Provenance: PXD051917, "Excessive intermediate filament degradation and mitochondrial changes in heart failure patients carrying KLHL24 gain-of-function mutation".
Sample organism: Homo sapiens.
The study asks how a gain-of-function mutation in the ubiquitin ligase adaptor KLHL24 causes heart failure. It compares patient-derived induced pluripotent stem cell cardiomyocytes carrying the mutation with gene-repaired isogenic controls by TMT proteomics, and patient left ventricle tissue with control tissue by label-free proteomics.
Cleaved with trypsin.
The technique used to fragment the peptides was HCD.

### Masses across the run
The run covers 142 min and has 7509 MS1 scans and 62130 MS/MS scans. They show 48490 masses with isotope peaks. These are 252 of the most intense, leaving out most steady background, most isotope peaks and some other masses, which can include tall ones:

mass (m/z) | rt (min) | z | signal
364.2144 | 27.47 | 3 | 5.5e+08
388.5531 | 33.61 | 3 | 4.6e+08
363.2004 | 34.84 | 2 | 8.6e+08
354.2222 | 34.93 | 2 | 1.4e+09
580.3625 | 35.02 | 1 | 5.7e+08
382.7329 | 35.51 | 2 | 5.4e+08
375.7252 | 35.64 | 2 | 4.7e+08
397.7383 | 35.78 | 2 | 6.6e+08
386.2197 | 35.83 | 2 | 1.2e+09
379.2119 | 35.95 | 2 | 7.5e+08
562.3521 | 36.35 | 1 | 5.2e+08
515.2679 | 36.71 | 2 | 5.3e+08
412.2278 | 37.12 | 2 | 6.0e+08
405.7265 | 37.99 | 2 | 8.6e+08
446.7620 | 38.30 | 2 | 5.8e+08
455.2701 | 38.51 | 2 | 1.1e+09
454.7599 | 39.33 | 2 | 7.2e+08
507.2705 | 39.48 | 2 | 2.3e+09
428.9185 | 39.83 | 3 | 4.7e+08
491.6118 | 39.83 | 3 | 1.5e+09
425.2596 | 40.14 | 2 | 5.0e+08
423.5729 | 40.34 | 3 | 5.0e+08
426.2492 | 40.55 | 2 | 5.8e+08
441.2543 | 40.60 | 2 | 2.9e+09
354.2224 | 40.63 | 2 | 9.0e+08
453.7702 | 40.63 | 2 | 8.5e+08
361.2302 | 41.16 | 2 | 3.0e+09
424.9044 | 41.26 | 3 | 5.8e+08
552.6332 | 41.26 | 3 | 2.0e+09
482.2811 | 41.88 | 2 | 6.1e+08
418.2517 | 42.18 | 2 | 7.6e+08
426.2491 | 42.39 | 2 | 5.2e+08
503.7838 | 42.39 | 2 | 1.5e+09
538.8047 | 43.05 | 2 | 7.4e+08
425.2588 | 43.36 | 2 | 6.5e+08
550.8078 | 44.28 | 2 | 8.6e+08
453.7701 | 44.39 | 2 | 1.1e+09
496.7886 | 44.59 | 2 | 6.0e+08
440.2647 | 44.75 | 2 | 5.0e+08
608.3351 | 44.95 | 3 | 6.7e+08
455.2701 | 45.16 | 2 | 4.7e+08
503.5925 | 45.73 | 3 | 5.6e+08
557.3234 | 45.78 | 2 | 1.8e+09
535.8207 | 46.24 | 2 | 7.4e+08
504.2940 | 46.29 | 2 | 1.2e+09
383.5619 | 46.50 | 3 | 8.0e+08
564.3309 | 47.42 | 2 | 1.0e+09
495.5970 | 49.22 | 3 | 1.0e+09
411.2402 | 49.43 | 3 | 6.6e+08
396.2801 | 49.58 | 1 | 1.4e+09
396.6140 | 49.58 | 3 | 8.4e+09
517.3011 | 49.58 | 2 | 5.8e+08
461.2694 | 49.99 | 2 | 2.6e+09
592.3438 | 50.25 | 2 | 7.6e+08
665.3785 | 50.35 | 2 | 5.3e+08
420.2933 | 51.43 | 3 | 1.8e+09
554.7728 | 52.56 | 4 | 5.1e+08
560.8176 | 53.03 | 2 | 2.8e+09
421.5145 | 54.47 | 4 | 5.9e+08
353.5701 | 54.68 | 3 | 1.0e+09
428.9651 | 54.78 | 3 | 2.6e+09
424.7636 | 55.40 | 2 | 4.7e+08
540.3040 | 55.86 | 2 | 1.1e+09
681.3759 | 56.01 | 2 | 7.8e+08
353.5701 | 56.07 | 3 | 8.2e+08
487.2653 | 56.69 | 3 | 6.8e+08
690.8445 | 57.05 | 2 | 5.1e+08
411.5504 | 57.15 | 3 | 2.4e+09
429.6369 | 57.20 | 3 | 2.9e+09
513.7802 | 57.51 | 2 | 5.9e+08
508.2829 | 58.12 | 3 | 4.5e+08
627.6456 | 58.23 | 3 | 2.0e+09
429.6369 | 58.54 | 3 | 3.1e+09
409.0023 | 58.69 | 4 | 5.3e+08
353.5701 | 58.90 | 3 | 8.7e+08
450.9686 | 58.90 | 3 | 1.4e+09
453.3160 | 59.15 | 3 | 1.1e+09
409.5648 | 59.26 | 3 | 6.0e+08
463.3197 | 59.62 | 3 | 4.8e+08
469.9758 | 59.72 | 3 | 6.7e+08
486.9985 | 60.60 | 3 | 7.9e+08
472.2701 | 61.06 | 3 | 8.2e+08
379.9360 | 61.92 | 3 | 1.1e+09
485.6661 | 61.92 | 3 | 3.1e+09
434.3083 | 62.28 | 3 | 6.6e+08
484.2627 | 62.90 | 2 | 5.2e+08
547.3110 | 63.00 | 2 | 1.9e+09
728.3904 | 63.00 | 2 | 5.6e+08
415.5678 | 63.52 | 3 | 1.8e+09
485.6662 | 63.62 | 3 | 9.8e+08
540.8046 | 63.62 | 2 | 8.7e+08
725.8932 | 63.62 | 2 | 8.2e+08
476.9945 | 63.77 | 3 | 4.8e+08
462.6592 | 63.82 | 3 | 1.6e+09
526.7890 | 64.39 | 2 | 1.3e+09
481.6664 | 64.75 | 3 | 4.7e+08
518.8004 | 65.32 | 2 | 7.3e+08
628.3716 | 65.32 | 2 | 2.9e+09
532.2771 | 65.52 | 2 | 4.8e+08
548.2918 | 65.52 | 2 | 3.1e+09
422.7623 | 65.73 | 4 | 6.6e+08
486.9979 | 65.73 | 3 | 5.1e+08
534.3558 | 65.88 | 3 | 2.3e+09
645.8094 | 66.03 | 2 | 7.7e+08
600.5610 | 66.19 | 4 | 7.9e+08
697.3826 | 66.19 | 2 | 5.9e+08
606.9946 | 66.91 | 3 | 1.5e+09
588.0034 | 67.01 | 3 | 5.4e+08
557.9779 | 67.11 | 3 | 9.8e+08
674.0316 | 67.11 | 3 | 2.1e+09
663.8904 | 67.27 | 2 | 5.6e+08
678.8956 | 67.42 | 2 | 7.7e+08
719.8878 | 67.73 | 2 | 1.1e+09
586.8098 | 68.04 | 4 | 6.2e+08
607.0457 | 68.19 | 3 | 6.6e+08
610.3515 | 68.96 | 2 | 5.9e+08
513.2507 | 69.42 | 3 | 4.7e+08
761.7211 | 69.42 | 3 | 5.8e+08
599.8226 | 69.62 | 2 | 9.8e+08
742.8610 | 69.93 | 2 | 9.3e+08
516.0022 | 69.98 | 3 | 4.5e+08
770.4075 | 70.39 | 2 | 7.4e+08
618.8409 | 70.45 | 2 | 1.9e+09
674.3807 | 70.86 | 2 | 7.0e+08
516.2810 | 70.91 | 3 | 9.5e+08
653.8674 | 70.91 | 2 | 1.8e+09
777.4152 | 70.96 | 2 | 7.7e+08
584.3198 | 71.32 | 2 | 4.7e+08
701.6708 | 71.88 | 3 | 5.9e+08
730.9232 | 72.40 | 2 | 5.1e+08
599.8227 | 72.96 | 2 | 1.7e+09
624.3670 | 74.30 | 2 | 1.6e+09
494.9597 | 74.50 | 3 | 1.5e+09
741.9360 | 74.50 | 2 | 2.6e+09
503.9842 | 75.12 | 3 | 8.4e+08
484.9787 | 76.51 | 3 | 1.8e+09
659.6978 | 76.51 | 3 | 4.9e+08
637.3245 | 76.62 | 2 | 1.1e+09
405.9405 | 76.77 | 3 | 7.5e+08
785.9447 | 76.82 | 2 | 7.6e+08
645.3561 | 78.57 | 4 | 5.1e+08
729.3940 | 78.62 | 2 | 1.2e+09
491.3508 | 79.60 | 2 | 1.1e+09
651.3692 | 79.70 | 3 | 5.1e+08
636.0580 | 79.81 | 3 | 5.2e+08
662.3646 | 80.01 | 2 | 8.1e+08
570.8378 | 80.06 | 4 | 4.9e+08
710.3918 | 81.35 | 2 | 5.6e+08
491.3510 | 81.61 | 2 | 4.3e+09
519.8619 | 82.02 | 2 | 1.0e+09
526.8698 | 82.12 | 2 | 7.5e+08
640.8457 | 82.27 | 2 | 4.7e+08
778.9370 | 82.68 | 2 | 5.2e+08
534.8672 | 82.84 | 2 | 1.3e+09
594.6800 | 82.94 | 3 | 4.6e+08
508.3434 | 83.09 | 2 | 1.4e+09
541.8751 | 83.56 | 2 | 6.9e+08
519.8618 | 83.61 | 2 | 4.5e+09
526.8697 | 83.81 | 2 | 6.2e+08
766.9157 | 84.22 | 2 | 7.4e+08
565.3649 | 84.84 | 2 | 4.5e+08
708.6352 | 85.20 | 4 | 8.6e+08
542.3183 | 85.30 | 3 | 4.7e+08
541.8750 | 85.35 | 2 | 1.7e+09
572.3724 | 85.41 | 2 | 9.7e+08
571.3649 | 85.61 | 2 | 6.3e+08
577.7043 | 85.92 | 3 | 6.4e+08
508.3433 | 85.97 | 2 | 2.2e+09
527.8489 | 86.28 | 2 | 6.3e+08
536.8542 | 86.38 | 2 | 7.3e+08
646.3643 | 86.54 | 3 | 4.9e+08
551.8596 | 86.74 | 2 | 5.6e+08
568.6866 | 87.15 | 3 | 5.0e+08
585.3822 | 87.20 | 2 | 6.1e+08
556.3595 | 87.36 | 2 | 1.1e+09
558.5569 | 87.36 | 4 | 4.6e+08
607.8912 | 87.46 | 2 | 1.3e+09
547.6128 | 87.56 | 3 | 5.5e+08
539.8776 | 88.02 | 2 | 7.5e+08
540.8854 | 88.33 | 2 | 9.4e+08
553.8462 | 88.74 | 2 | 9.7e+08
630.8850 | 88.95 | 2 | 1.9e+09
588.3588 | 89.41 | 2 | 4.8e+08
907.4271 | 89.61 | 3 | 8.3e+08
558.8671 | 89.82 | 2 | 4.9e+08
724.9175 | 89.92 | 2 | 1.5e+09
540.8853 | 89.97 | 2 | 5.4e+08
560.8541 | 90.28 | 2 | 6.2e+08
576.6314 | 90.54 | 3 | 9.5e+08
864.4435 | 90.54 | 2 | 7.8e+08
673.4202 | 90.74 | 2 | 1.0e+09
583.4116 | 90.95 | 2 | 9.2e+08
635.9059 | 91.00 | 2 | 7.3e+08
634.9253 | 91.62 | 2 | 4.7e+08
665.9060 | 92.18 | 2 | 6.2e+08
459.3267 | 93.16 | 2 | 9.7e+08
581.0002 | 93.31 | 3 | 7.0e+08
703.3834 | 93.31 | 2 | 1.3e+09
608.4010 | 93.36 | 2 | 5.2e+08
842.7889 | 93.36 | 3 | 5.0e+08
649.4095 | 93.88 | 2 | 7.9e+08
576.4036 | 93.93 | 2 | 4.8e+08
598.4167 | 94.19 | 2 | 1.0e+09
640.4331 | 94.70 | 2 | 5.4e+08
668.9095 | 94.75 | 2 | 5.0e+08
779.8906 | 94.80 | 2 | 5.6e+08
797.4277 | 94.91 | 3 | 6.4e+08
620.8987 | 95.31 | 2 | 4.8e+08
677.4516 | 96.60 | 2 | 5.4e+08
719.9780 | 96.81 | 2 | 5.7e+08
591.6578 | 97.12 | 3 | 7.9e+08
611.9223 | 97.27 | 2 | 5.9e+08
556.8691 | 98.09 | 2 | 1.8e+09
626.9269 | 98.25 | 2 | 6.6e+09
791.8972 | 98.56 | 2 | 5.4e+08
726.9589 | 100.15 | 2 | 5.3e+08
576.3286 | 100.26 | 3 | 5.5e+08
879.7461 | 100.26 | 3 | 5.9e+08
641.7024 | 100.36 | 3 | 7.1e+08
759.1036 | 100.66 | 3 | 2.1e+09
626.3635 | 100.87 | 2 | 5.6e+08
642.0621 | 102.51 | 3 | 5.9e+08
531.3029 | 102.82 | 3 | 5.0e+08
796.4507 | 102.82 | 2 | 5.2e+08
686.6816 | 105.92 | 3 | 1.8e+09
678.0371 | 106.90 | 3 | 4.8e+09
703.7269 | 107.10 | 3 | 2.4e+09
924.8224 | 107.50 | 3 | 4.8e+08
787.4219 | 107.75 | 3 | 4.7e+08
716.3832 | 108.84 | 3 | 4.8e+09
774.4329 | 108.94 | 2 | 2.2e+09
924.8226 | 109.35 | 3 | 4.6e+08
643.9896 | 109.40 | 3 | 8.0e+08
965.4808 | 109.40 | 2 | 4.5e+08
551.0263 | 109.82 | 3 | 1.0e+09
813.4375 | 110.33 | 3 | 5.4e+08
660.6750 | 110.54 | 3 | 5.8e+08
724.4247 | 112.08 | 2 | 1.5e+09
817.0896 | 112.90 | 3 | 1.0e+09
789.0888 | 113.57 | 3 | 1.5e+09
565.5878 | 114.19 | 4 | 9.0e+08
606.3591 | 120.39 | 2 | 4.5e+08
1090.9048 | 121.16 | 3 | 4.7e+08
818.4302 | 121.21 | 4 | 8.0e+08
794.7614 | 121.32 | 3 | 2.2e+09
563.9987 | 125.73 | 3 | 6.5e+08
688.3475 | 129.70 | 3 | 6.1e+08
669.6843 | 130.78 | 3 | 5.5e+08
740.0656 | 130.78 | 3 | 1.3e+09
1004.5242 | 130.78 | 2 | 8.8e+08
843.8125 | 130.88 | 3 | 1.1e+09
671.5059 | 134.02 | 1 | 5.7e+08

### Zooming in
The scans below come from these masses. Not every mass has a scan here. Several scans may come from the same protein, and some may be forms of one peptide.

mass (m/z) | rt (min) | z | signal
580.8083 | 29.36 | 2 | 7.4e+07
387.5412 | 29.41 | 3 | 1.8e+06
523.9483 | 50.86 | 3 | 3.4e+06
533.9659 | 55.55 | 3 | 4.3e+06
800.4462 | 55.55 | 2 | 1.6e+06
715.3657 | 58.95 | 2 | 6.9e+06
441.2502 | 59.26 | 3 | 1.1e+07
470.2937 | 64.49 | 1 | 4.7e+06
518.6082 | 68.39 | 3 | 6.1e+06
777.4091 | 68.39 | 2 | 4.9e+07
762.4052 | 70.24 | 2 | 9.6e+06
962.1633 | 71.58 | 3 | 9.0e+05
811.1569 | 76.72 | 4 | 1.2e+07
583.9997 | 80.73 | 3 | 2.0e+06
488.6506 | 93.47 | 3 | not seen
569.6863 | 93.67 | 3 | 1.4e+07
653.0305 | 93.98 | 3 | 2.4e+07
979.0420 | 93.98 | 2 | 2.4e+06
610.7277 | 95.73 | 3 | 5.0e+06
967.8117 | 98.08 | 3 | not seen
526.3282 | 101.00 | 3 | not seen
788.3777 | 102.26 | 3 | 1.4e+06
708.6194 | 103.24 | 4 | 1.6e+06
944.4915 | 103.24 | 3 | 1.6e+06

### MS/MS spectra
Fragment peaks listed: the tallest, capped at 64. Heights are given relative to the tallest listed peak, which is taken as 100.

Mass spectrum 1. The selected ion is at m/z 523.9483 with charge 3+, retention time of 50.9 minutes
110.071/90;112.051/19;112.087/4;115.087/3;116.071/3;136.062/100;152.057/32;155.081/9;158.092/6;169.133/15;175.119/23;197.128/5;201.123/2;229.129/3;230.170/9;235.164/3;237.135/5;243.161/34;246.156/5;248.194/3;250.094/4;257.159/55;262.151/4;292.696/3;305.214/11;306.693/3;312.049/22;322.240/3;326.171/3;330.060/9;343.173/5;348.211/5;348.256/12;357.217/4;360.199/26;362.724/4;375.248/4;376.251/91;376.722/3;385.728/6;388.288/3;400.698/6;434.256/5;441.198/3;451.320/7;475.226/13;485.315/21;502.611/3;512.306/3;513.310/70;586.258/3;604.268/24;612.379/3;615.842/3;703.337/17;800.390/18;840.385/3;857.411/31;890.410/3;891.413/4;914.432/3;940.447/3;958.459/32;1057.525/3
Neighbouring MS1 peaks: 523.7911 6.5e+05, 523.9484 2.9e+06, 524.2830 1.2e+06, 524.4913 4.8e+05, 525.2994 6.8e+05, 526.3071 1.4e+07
Peptide: (tmtpro)-AHVTGPVEDNAR
Reliability: 99%
Alternatives: none found
Annotation: 376.251 b1 | 110.071 H immonium | 513.310 b2 | 257.159 b2^2 | 958.459 y9 | 857.411 y8 | 360.199 y3 | 604.268 y5 | 175.119 y1 | 485.315 a2 | 800.390 y7 | 703.337 y6 | 169.133 int PV-28 | 475.226 y4 | 348.256 a1 | 305.214 tag ion | 155.081 int GP | 158.092 y1-17 | 400.698 y7^2 | 385.728 b5^2 | 348.211 b4-18^2 | 197.128 int PV | 237.135 int HV | 246.156 y2 | 434.256 b6^2 | 343.173 y3-17 | 357.217 b4^2 | 112.087 R-17 immonium | 1057.525 y10 | 612.379 b3 | 376.722 b5-18^2 | 229.129 y2-17 | 840.385 y8-17 | 306.693 b3^2 | 326.171 int PVE | 441.198 int PVED | 586.258 y5-18 | 940.447 y9-18 | 201.123 int VT

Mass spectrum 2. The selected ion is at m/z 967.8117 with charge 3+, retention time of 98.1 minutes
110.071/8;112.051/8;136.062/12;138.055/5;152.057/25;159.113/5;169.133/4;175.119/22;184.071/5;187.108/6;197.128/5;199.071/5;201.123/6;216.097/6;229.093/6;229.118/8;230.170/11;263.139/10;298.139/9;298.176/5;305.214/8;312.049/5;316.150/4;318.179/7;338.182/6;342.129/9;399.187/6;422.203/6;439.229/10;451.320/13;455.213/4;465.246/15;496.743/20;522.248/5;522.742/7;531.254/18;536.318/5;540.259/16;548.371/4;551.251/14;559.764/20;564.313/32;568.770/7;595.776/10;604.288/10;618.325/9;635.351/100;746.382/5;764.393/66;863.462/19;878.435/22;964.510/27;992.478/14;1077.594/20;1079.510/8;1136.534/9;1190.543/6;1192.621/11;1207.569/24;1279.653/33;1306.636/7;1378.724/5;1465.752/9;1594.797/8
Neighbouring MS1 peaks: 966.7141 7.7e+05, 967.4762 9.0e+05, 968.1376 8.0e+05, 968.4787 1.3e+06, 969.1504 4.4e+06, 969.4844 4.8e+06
Peptide: (tmtpro)-C(cam)VAENNSGAVESVSDLTVEPVTYR as its M+1 isotope
Reliability: 99%
Alternatives: none found
Annotation: 635.351 b3 | 764.393 b4 | 1279.653 y11 | 564.313 b2 | 964.510 y8 | 1207.569 b9 | 878.435 b5 | 175.119 y1 | 1077.594 y9 | 863.462 y7 | 465.246 b1 | 992.478 b6 | 1192.621 y10 | 439.229 y3 | 1465.752 y13 | 1136.534 b8 | 298.139 int VES-18 | 618.325 y5-17 | 229.118 int VE | 1079.510 b7 | 1594.797 y14 | 305.214 tag ion | 1306.636 b10 | 318.179 y5^2 | 201.123 int TV | 338.182 y2 | 1190.543 b9-17 | 229.093 int NN | 187.108 int SV | 216.097 int SGA | 422.203 y3-17 | 298.176 int PVT | 197.128 int PV | 536.318 a2 | 746.382 b4-18 | 1378.724 y12 | 159.113 int SV-28 | 316.150 int VES | 169.133 int PV-28

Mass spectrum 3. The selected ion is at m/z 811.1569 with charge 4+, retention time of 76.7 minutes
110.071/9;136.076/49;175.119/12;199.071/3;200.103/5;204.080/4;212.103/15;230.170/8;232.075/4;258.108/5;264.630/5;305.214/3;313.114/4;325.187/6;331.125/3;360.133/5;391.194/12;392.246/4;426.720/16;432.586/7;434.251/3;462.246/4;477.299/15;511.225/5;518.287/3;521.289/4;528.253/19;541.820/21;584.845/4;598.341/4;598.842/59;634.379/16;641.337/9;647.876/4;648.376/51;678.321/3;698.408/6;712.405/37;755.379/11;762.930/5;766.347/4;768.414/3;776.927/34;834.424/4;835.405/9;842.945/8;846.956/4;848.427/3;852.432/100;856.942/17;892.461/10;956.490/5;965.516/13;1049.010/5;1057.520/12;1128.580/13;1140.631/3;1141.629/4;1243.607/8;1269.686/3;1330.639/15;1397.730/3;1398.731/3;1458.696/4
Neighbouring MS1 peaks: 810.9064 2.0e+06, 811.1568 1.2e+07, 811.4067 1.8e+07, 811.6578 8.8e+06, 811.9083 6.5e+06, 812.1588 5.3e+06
Peptide: (tmtpro)-SEK(tmtpro)ENVQEC(cam)AQSDYLPNIHSER
Reliability: 99%
Alternatives: none found
Annotation: 852.432 y7 | 598.842 b5^2 | 648.376 b6^2 | 136.076 Y immonium | 712.405 b7^2 | 776.927 b8^2 | 541.820 b4^2 | 528.253 y4 | 856.942 b9^2 | 426.720 y7^2 | 212.103 int PN | 477.299 b3^2 | 1330.639 y11 | 965.516 y8 | 1128.580 y9 | 391.194 y3 | 175.119 y1 | 1057.520 b13^2 | 755.379 y6 | 892.461 b10^2 | 835.405 y7-17 | 110.071 H immonium | 641.337 y5 | 1243.607 y10 | 325.187 int LPN | 200.103 int AQ | 511.225 y4-17 | 258.108 int QE | 1049.010 b13-17^2 | 956.490 b11^2 | 360.133 int C(cam)AQ | 264.630 y4^2 | 462.246 int PNIH | 521.289 b2 | 232.075 int C(cam)A | 204.080 int C(cam)A-28 | 313.114 int QSD-18 | 1458.696 y12 | 834.424 y7-18 | 392.246 b1 | 678.321 int PNIHSE | 331.125 int QSD | 768.414 b8-17^2 | 305.214 tag ion | 848.427 b9-17^2

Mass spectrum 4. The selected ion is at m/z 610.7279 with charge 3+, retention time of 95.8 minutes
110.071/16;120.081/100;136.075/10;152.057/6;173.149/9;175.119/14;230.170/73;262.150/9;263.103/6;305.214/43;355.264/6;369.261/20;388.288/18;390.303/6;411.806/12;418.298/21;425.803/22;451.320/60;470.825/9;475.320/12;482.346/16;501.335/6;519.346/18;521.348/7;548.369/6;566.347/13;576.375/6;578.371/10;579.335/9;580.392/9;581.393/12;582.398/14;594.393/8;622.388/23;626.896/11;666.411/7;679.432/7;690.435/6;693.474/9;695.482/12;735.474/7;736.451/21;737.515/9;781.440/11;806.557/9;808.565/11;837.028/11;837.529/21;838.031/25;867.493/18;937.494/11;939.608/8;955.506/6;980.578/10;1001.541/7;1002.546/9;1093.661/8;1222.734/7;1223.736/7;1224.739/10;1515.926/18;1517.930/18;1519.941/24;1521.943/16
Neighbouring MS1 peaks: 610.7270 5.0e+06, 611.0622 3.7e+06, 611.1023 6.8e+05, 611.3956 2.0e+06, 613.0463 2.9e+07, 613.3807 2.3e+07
Peptide: (tmtpro)-K(tmtpro)IIMGLDK(tmtpro)
Reliability: 99%
Alternatives: none found
Annotation: 451.320 y1 | 305.214 tag ion | 425.803 b2^2 | 736.451 y4 | 369.261 b1^2 | 867.493 y5 | 482.346 b3^2 | 566.347 y2 | 980.578 y6 | 737.515 b1 | 1093.661 y7 | 679.432 y3 | 576.375 b5^2 | 690.435 b7^2

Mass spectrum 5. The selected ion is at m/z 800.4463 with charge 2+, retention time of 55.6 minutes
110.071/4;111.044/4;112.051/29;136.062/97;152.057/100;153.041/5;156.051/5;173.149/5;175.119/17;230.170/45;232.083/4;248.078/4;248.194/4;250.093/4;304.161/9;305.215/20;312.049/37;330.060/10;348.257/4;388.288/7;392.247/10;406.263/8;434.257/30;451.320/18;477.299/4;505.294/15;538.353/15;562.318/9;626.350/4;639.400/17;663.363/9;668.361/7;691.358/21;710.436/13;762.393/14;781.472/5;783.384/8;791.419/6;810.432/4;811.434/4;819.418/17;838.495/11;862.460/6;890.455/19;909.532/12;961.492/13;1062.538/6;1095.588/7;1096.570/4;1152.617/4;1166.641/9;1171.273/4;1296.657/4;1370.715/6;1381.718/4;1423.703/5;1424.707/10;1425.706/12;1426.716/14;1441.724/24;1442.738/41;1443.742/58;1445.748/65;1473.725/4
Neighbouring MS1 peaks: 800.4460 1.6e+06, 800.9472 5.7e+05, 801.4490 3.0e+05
Peptide: (tmtpro)-EAGEAGAATSK(tmtpro)
Reliability: 99%
Alternatives: none found
Annotation: 434.257 b1 | 691.358 b4 | 305.215 tag ion | 890.455 b7 | 451.320 y1 | 819.418 b6 | 639.400 y3 | 538.353 y2 | 505.294 b2 | 762.393 b5 | 710.436 y4 | 961.492 b8 | 909.532 y7 | 838.495 y6 | 562.318 b3 | 663.363 a4 | 1166.641 y10 | 406.263 a1 | 1095.588 y9 | 1062.538 b9 | 791.419 a6 | 862.460 a7 | 781.472 y5 | 477.299 a2

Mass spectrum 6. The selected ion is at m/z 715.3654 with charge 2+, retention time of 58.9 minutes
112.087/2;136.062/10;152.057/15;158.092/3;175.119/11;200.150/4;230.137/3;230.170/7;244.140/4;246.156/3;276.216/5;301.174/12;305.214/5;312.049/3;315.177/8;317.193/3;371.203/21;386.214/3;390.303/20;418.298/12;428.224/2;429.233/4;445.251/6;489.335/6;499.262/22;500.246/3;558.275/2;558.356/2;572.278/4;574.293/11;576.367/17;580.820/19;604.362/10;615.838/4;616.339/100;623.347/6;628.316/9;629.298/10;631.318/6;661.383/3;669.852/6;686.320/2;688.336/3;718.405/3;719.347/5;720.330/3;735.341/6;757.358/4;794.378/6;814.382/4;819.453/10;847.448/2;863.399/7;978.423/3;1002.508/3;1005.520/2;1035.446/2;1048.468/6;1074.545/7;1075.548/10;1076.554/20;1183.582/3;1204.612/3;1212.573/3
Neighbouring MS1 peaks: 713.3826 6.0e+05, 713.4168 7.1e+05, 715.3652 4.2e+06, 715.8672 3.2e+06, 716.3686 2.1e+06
Peptide: unassigned

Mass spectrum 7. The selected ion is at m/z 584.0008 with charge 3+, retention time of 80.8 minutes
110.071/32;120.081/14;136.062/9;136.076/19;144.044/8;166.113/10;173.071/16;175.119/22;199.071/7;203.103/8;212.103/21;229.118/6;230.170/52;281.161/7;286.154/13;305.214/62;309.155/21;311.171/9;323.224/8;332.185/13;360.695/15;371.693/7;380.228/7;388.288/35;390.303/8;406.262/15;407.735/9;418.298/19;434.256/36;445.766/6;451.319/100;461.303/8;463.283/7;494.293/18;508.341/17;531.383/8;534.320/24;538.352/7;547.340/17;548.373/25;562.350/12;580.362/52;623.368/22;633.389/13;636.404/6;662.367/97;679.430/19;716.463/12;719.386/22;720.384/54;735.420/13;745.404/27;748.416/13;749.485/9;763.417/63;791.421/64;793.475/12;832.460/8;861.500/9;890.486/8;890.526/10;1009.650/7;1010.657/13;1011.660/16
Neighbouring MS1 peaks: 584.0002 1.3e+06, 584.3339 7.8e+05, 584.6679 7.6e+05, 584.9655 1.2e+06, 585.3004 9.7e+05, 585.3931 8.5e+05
Peptide: (tmtpro)-ELDTPPNVEK(tmtpro)
Reliability: 99%
Alternatives: none found
Annotation: 451.319 y1 | 662.367 b3 | 763.417 b4 | 305.214 tag ion | 580.362 y2 | 434.256 b1 | 745.404 b4-18 | 309.155 int PPN | 679.430 y3 | 494.293 y6^2 | 547.340 b2 | 406.262 a1 | 735.420 a4 | 793.475 y4 | 562.350 y2-18 | 890.526 y5 | 311.171 int PNV | 445.766 y5^2

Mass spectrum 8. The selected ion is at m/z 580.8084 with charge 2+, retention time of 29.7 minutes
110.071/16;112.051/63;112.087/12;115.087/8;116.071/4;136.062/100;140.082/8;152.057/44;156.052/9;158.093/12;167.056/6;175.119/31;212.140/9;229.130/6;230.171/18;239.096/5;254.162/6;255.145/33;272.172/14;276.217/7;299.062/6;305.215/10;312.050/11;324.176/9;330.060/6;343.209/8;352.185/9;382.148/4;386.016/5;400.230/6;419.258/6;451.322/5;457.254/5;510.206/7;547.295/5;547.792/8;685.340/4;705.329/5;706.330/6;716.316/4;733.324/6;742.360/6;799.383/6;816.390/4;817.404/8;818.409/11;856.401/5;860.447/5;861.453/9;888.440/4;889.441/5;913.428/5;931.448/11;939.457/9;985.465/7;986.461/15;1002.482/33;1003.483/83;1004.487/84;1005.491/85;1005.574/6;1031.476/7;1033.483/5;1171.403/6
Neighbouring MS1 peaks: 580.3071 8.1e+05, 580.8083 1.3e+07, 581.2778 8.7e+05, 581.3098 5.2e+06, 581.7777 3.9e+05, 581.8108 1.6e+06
Peptide: (tmtpro)-GGGGGGGGGAPR
Reliability: 99%
Alternatives: none found
Annotation: 255.145 y2-17 | 175.119 y1 | 272.172 y2 | 112.087 R-17 immonium | 158.093 y1-17 | 818.409 b9 | 305.215 tag ion | 861.453 a10 | 343.209 y3 | 799.383 y11 | 400.230 y4 | 419.258 b2 | 254.162 y2-18 | 742.360 y10 | 889.441 b10 | 457.254 y5 | 685.340 y9

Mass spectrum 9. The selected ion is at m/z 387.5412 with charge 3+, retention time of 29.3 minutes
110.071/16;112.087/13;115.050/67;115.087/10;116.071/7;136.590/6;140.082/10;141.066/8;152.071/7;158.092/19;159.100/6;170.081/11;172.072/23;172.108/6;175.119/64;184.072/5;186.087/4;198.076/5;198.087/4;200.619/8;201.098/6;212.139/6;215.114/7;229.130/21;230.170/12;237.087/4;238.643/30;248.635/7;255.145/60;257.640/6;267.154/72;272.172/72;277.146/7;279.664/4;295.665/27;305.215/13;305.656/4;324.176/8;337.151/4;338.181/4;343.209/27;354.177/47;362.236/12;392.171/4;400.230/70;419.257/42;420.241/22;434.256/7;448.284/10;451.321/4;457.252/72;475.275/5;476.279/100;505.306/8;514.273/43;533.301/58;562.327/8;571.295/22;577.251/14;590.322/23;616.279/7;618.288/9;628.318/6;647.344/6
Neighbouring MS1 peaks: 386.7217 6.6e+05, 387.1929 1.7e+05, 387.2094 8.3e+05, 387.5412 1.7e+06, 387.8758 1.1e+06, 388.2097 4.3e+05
Same neutral mass as scan 8, in a different charge state and at about the same time. Recurring here: scan 8's b2, y1, y2, y3, y4 and y5.
Peptide: (tmtpro)-GGGGGGGGGAPR
Reliability: 99%
Alternatives: none found
Annotation: 476.279 b3 | 272.172 y2 | 457.252 y5 | 400.230 y4 | 115.050 int GG | 175.119 y1 | 255.145 y2-17 | 533.301 b4 | 514.273 y6 | 419.257 b2 | 343.209 y3 | 172.072 int GGG | 590.322 b5 | 571.295 y7 | 229.130 y5^2 | 158.092 y1-17 | 112.087 R-17 immonium | 305.215 tag ion | 362.236 b1 | 448.284 a3 | 562.327 a5 | 200.619 y4^2 | 505.306 a4 | 647.344 b6 | 136.590 y2^2 | 172.108 y3^2 | 257.640 y6^2 | 628.318 y8 | 186.087 int GGA

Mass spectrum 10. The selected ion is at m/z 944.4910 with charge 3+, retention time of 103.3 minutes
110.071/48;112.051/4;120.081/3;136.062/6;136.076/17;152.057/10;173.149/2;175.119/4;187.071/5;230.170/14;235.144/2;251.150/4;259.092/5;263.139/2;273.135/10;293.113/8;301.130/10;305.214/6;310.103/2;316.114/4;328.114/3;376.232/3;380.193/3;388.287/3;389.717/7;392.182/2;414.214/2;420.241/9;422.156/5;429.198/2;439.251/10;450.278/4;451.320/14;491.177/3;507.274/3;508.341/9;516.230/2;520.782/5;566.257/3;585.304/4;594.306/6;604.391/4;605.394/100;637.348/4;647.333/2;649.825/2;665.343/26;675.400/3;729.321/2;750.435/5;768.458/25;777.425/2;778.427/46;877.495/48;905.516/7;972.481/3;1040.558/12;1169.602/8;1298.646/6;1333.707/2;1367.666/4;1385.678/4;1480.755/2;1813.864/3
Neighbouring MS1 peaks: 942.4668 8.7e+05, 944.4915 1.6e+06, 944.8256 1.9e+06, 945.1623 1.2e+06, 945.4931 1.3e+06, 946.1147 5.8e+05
Peptide: (tmtpro)-DSSAIVYEESLGEEIHYPGK(tmtpro)
Reliability: 99%
Alternatives: none found
Annotation: 605.394 y3 | 110.071 H immonium | 877.495 b6 | 778.427 b5 | 665.343 b4 | 768.458 y4 | 136.076 Y immonium | 451.320 y1 | 1040.558 b7 | 301.130 int HY | 273.135 int HY-28 | 420.241 b1 | 508.341 y2 | 293.113 int YE | 1169.602 b8 | 905.516 y5 | 594.306 b3 | 305.214 tag ion | 1298.646 b9 | 187.071 int GE | 422.156 int YEE | 750.435 a5 | 259.092 int EE | 251.150 int IH | 637.348 a4 | 1385.678 b10 | 1367.666 b10-18 | 316.114 int GEE | 380.193 int EIH | 507.274 b2 | 1813.864 b14 | 263.139 int VY | 647.333 b4-18 | 414.214 int IHY | 429.198 int LGEE | 235.144 int VY-28 | 392.182 int VYE | 1333.707 y9 | 1480.755 b11-18

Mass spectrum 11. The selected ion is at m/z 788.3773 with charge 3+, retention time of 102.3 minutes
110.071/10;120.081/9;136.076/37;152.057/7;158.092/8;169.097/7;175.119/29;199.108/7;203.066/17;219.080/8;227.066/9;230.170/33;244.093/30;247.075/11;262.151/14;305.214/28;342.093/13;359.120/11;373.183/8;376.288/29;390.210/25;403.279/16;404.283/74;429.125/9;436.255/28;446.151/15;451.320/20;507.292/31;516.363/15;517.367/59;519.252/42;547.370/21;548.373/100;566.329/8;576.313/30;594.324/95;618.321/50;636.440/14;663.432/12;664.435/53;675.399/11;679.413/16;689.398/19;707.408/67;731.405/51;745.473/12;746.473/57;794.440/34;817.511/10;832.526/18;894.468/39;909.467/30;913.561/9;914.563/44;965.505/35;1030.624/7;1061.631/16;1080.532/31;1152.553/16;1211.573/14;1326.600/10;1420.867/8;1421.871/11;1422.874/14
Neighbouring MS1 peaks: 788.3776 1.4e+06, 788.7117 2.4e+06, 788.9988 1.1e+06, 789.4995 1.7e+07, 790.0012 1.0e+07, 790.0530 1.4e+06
Peptide: (tmtpro)-MASISDQDMDAYLVEQSR
Reliability: 99%
Alternatives: none found
Annotation: 594.324 b3 | 707.408 b4 | 731.405 y6 | 618.321 y5 | 519.252 y4 | 894.468 y7 | 136.076 Y immonium | 965.505 y8 | 794.440 b5 | 1080.532 y9 | 507.292 b2 | 576.313 b3-18 | 244.093 int DQ | 909.467 b6 | 175.119 y1 | 436.255 b1 | 305.214 tag ion | 390.210 y3 | 689.398 b4-18 | 203.066 int SD | 679.413 a4 | 1152.553 b8 | 446.151 int SDQD | 1211.573 y10 | 262.151 y2 | 359.120 int DQD | 247.075 int DM | 1326.600 y11 | 158.092 y1-17 | 566.329 a3 | 219.080 int DM-28 | 373.183 y3-17

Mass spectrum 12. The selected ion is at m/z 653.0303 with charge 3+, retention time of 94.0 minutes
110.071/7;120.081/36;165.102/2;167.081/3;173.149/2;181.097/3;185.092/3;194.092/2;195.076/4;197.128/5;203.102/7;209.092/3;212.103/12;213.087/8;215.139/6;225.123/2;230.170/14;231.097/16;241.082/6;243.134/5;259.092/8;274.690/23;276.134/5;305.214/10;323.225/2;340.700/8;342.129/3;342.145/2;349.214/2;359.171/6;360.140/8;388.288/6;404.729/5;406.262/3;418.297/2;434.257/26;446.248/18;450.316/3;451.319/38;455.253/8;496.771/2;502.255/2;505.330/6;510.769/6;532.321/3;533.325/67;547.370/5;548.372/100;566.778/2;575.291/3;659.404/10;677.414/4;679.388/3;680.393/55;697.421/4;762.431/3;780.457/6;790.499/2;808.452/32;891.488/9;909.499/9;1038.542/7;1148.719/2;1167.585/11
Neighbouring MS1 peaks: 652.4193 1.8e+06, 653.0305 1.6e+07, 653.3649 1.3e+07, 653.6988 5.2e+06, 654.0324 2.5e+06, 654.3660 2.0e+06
Peptide: (tmtpro)-EVFQTEELEPK(tmtpro)
Reliability: 99%
Alternatives: none found
Annotation: 548.372 y2 | 533.325 b2 | 680.393 b3 | 451.319 y1 | 120.081 F immonium | 808.452 b4 | 434.257 b1 | 274.690 y2^2 | 231.097 int TE | 1167.585 b7 | 659.404 y3-18 | 305.214 tag ion | 909.499 b5 | 891.488 b5-18 | 259.092 int EE | 360.140 int TEE | 213.087 int TE-18 | 203.102 int TE-28 | 1038.542 b6 | 215.139 int EL-28 | 505.330 a2 | 241.082 int EE-18 | 780.457 a4 | 243.134 int EL | 276.134 int FQ | 677.414 y3 | 406.262 a1 | 342.129 int TEE-18 | 225.123 int EL-18 | 790.499 y4

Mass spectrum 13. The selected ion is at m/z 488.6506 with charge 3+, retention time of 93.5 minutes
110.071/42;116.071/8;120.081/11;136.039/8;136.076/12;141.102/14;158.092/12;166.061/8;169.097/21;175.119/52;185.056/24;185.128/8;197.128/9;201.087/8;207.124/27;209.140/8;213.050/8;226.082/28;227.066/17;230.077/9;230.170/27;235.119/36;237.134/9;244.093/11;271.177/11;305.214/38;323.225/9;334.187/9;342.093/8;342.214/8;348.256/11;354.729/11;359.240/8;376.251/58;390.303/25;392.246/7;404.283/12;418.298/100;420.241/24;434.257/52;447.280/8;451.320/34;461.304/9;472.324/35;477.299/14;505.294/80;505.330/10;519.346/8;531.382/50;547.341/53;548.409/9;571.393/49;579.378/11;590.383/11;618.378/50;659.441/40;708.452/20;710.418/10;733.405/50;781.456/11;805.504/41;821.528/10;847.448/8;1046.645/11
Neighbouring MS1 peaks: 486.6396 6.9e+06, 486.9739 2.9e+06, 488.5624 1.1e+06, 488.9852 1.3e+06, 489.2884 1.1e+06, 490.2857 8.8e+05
Peptide: (tmtpro)-ILQPHVIALR
Reliability: 99%
Alternatives: none found
Annotation: 418.298 b1 | 175.119 y1 | 531.382 b2 | 571.393 y5 | 110.071 H immonium | 805.504 y7 | 659.441 b3 | 305.214 tag ion | 472.324 y4 | 390.303 a1 | 708.452 y6 | 158.092 y1-17 | 271.177 y2-17 | 354.729 y6^2 | 1046.645 y9 | 334.187 int PHV | 447.280 b5^2 | 359.240 y3 | 342.214 y3-17

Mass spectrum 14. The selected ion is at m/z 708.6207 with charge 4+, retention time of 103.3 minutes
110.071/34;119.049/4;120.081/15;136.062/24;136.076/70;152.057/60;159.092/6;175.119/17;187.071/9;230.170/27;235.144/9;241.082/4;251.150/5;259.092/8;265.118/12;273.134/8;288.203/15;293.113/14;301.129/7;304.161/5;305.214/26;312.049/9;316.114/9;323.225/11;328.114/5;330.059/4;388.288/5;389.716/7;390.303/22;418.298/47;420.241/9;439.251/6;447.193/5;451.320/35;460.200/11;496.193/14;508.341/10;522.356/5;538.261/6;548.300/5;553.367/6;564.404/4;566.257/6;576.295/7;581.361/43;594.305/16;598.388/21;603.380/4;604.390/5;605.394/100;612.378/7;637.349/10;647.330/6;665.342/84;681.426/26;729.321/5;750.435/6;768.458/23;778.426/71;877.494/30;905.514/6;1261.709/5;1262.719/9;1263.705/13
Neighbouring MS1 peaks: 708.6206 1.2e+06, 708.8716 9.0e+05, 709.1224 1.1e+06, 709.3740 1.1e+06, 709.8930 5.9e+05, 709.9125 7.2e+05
The same neutral mass as scan 10, at another charge and at about the same time. The peaks in common include scan 10's b4, b5, b6, y1, y2, y3, y4 and y5.
Peptide: (tmtpro)-DSSAIVYEESLGEEIHYPGK(tmtpro)
Reliability: 99%
Alternatives: none found
Annotation: 605.394 y3 | 665.342 b4 | 778.426 b5 | 136.076 Y immonium | 451.320 y1 | 110.071 H immonium | 877.494 b6 | 305.214 tag ion | 768.458 y4 | 594.305 b3 | 293.113 int YE | 265.118 int YE-28 | 508.341 y2 | 637.349 a4 | 420.241 b1 | 316.114 int GEE | 187.071 int GE | 259.092 int EE | 273.134 int HY-28 | 576.295 b3-18 | 301.129 int HY | 750.435 a5 | 905.514 y5 | 647.330 b4-18 | 251.150 int IH | 241.082 int EE-18

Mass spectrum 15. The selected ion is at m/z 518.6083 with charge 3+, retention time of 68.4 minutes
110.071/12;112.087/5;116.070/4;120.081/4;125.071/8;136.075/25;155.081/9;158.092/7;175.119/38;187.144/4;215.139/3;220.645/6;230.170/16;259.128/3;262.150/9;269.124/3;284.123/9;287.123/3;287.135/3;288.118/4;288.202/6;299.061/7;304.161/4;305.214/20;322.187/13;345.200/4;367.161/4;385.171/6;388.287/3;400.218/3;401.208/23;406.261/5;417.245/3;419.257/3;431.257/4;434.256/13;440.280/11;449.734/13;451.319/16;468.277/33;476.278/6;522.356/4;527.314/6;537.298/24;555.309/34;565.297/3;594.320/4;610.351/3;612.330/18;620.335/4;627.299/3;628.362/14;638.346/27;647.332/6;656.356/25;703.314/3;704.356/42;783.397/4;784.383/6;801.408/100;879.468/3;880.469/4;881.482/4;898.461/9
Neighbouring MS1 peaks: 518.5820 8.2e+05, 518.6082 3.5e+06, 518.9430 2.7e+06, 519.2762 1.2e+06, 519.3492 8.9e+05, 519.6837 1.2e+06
Peptide: (tmtpro)-YSTPPGETLER
Reliability: 99%
Alternatives: none found
Annotation: 801.408 y7 | 704.356 y6 | 175.119 y1 | 555.309 b2 | 468.277 b1 | 638.346 b3-18 | 136.075 Y immonium | 656.356 b3 | 537.298 b2-18 | 401.208 y7^2 | 305.214 tag ion | 628.362 a3 | 449.734 y8^2 | 440.280 a1 | 155.081 int PG | 284.123 int PGE | 898.461 y8 | 158.092 y1-17 | 527.314 a2 | 385.171 int PGET | 784.383 y7-17 | 647.332 y5 | 112.087 R-17 immonium | 288.118 int GET | 783.397 y7-18 | 187.144 int TL-28 | 304.161 y2 | 417.245 y3 | 287.135 y2-17 | 215.139 int TL | 400.218 y3-17 | 627.299 int PGETLE

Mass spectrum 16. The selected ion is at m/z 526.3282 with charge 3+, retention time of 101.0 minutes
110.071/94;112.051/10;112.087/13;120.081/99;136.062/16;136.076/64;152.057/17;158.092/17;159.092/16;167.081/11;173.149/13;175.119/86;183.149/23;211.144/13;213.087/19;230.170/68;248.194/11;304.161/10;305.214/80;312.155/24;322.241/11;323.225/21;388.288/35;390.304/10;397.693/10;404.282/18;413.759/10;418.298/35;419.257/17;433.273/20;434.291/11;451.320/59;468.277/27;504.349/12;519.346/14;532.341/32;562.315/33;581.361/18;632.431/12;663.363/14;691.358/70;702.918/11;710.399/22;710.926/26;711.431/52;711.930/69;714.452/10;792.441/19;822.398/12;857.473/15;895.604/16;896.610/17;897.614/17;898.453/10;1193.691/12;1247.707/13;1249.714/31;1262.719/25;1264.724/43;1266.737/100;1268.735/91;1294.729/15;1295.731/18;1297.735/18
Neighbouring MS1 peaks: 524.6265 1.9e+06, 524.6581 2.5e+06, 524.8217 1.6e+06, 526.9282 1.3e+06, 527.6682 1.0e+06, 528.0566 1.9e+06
Peptide: (tmtpro)-YLEFLK(tmtpro)R
Reliability: 98%
Alternatives: none found
Annotation: 120.081 F immonium | 175.119 y1 | 305.214 tag ion | 136.076 Y immonium | 468.277 b1 | 710.399 b3 | 581.361 b2 | 158.092 y1-17 | 857.473 b4 | 112.087 R-17 immonium | 434.291 y4^2

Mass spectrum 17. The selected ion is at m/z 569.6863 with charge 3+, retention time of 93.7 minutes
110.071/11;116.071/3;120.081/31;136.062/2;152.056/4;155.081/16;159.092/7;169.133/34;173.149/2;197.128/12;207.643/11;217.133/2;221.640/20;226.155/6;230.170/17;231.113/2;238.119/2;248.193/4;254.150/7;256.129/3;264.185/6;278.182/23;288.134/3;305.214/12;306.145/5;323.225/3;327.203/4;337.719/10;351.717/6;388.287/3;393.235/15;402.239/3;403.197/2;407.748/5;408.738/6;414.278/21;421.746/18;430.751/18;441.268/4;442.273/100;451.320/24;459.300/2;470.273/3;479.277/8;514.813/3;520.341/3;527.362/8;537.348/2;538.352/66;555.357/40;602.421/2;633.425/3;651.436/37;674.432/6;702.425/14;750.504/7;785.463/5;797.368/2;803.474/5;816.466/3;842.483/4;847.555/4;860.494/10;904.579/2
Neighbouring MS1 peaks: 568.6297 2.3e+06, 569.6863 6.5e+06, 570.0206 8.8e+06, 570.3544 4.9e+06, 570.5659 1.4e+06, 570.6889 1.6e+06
Peptide: (tmtpro)-HLFTGPVLSK(tmtpro)
Reliability: 99%
Alternatives: none found
Annotation: 442.273 b1 | 538.352 y2 | 555.357 b2 | 651.436 y3 | 169.133 int PV-28 | 120.081 F immonium | 451.320 y1 | 278.182 b2^2 | 414.278 a1 | 221.640 b1^2 | 421.746 b5-18^2 | 430.751 b5^2 | 155.081 int GP | 393.235 b4-18^2 | 702.425 b3 | 197.128 int PV | 305.214 tag ion | 110.071 H immonium | 860.494 b5 | 527.362 a2 | 479.277 b6^2 | 254.150 int GPV | 750.504 y4 | 674.432 a3 | 351.717 b3^2 | 306.145 int FTG | 803.474 b4 | 785.463 b4-18 | 842.483 b5-18 | 847.555 y5 | 470.273 b6-18^2 | 402.239 b4^2 | 256.129 int TGP | 288.134 int FTG-18 | 633.425 y3-18 | 520.341 y2-18 | 403.197 int FTGP | 904.579 y6 | 537.348 b2-18 | 238.119 int TGP-18

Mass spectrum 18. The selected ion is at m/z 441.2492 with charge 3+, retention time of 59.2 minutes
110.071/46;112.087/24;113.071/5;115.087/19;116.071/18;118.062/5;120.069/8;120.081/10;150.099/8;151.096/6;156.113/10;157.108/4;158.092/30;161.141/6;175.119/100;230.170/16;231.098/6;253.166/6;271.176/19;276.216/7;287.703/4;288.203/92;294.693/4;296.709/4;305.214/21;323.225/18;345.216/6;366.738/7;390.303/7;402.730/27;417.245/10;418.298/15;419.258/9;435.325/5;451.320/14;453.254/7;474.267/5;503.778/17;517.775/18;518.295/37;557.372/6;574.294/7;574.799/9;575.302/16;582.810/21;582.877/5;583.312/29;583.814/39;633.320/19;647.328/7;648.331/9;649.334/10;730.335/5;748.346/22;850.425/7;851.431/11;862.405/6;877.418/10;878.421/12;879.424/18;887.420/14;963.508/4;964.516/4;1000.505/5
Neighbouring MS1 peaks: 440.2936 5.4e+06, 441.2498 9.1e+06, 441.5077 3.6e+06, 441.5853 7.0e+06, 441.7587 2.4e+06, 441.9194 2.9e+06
Peptide: (tmtpro)-LRDDTELR
Reliability: 99%
Alternatives: none found
Annotation: 175.119 y1 | 288.203 y2 | 518.295 y4 | 158.092 y1-17 | 402.730 b4^2 | 112.087 R-17 immonium | 748.346 y6 | 305.214 tag ion | 271.176 y2-17 | 633.320 y5 | 517.775 b6^2 | 418.298 b1 | 887.420 y7-17 | 417.245 y3 | 390.303 a1 | 453.254 b5^2 | 231.098 int TE | 345.216 b3^2 | 557.372 b2-17 | 730.335 y6-18 | 157.108 y1-18 | 287.703 b2^2

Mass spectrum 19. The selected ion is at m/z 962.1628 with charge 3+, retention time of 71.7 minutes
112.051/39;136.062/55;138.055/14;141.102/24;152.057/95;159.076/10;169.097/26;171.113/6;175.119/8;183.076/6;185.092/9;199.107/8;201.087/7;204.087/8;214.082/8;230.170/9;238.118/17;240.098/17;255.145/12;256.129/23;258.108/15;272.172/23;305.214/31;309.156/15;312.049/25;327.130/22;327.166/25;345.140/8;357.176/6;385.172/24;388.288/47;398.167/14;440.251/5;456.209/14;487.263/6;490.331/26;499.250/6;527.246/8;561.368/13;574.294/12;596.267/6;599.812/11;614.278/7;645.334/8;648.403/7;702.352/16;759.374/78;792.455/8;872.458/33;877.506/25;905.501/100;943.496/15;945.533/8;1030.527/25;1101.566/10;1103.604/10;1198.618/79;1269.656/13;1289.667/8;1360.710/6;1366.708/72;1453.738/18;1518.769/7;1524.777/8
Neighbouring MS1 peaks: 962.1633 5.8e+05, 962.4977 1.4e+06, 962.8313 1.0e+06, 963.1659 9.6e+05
Peptide: (ac)-ASGSAGK(tmtpro)PTGEAASPAPASAIGGASSQPR
Reliability: 99%
Alternatives: none found
Annotation: 905.501 b7 | 1198.618 y13 | 759.374 y8 | 1366.708 y15 | 872.458 y9 | 305.214 tag ion | 490.331 int GK(tmtpro) | 169.097 int PA | 1030.527 y11 | 327.166 int AASP | 877.506 a7 | 141.102 int PA-28 | 385.172 int PTGE | 256.129 int PTG | 272.172 y2 | 327.130 b4-18 | 1453.738 y16 | 238.118 int PTG-18 | 240.098 b3-18 | 702.352 y7 | 943.496 y10 | 258.108 b3 | 398.167 b5-18 | 456.209 int PTGEA | 1269.656 y14 | 561.368 int AGK(tmtpro) | 255.145 y2-17 | 574.294 y5 | 599.812 y13^2 | 1103.604 b9 | 1101.566 y12 | 159.076 int SA | 185.092 int SP | 645.334 y6 | 527.246 int PTGEAA | 1524.777 y17 | 199.107 int PT | 1289.667 b11 | 175.119 y1 | 345.140 b4 | 1518.769 b14 | 201.087 b2 | 648.403 int SAGK(tmtpro) | 487.263 y4 | 1360.710 b12 | 183.076 b2-18 | 171.113 int IG | 440.251 int PASAI

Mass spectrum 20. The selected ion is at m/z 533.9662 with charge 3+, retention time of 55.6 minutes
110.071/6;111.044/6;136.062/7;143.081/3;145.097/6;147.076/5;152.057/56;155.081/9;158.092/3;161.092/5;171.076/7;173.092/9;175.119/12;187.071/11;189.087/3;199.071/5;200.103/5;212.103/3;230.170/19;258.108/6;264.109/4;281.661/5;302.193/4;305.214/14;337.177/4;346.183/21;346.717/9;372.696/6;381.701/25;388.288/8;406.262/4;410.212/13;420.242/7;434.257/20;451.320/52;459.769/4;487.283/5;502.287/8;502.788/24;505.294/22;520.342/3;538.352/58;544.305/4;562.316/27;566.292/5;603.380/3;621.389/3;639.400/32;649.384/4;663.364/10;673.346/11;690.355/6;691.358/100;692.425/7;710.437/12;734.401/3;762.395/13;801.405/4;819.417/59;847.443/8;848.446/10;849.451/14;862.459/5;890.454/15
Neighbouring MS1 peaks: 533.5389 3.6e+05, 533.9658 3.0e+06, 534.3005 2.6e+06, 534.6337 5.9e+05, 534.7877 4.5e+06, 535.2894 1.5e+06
Same neutral mass as scan 5, in a different charge state and at about the same time. Recurring here: scan 5's b4, b5, b6, b7, y1, y2, y3 and y4.
Peptide: (tmtpro)-EAGEAGAATSK(tmtpro)
Reliability: 99%
Alternatives: none found
Annotation: 691.358 b4 | 819.417 b6 | 538.352 y2 | 451.320 y1 | 639.400 y3 | 562.316 b3 | 505.294 b2 | 434.257 b1 | 890.454 b7 | 305.214 tag ion | 762.395 b5 | 710.437 y4 | 673.346 b4-18 | 187.071 int GE | 663.364 a4 | 155.081 int AT-18 | 173.092 int AT | 346.717 y4-18^2 | 692.425 y4-18 | 171.076 int TS-18 | 145.097 int AT-28 | 258.108 int AGE | 200.103 int AGA | 862.459 a7 | 487.283 b2-18 | 161.092 int TS-28 | 406.262 a1 | 801.405 b6-18 | 544.305 b3-18 | 143.081 int AA | 520.342 y2-18 | 189.087 int TS | 734.401 a5 | 621.389 y3-18

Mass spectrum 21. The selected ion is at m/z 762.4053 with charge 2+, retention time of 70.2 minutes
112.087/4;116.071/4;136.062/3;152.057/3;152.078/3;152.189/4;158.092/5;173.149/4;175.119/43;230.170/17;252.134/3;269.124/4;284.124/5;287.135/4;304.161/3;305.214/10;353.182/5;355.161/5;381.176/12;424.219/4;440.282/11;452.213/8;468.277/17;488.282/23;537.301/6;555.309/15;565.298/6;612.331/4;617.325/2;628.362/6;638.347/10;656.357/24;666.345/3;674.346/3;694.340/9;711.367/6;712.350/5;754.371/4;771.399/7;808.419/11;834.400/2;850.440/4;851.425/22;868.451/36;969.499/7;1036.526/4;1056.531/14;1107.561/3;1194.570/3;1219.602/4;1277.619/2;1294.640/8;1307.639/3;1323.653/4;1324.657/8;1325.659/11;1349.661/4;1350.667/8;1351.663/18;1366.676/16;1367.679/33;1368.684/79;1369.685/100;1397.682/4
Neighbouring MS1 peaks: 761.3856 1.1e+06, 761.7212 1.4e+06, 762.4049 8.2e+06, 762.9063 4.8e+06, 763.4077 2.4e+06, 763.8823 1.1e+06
Peptide: (tmtpro)-YSTPPGEALER
Reliability: 99%
Alternatives: none found
Annotation: 175.119 y1 | 868.451 y8 | 656.357 b3 | 488.282 y4 | 851.425 y8-17 | 468.277 b1 | 555.309 b2 | 1056.531 y10 | 381.176 int PPGE | 440.282 a1 | 305.214 tag ion | 638.347 b3-18 | 452.213 int PPGEA | 771.399 y7 | 969.499 y9 | 628.362 a3 | 565.298 int PPGEAL | 537.301 b2-18 | 355.161 int PGEA | 158.092 y1-17 | 353.182 int TPPG | 284.124 int PGE | 112.087 R-17 immonium | 287.135 y2-17 | 1036.526 b7 | 754.371 y7-17 | 850.440 y8-18 | 252.134 int PPG | 674.346 y6 | 1107.561 b8 | 304.161 y2 | 617.325 y5

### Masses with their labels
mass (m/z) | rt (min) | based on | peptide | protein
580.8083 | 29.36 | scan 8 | (tmtpro)-GGGGGGGGGAPR | SRSF1
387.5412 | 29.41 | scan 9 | (tmtpro)-GGGGGGGGGAPR | SRSF1
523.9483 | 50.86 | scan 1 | (tmtpro)-AHVTGPVEDNAR | PLXNA3
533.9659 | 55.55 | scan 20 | (tmtpro)-EAGEAGAATSK(tmtpro) | ESS2
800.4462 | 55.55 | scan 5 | (tmtpro)-EAGEAGAATSK(tmtpro) | ESS2
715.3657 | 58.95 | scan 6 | unlabelled | -
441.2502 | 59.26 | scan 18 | (tmtpro)-LRDDTELR | FAH
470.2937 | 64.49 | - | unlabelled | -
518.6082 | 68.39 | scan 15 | (tmtpro)-YSTPPGETLER | TTN
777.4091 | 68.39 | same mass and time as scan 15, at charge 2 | (tmtpro)-YSTPPGETLER | TTN
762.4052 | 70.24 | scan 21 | (tmtpro)-YSTPPGEALER | TTN
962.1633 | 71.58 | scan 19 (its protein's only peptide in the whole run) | (ac)-ASGSAGK(tmtpro)PTGEAASPAPASAIGGASSQPR | TLNRD1 (rests on one peptide)
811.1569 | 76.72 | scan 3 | (tmtpro)-SEK(tmtpro)ENVQEC(cam)AQSDYLPNIHSER | TTN
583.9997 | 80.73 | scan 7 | (tmtpro)-ELDTPPNVEK(tmtpro) | PLXNA3
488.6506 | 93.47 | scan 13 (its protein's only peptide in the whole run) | (tmtpro)-ILQPHVIALR | VPS13A (rests on one peptide)
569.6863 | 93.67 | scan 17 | (tmtpro)-HLFTGPVLSK(tmtpro) | FAH
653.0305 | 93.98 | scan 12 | (tmtpro)-EVFQTEELEPK(tmtpro) | TTN
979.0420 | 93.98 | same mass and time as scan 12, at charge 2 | (tmtpro)-EVFQTEELEPK(tmtpro) | TTN
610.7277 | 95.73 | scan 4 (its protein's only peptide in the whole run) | (tmtpro)-K(tmtpro)IIMGLDK(tmtpro) | NCBP2 (rests on one peptide)
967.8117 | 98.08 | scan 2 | (tmtpro)-C(cam)VAENNSGAVESVSDLTVEPVTYR as its M+1 isotope | TTN
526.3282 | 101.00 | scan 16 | (tmtpro)-YLEFLK(tmtpro)R | TTN
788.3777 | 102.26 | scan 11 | (tmtpro)-MASISDQDMDAYLVEQSR | PLXNA3
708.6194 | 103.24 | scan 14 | (tmtpro)-DSSAIVYEESLGEEIHYPGK(tmtpro) | TTN
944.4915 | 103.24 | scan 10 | (tmtpro)-DSSAIVYEESLGEEIHYPGK(tmtpro) | TTN

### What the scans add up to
- Scans 1, 7 and 11: 3 peptides of Plexin-A3 (PLXNA3, P51805). These scans cover residues 65-76, 1319-1328 and 1798-1815 of its 1871 residues.
- Scans 2, 3, 10, 12, 14, 15, 16 and 21: 7 peptides of Isoform 6 of Titin (TTN, Q8WZ42-6). These scans cover residues 3606-3612, 4122-4132, 4231-4254, 4405-4426, 4435-4454, 5051-5061 and 5106-5116 of its 5604 residues.
- Scans 17 and 18: 2 peptides of Fumarylacetoacetase (FAH, P16930). These scans cover residues 48-57 and 96-103 of its 419 residues.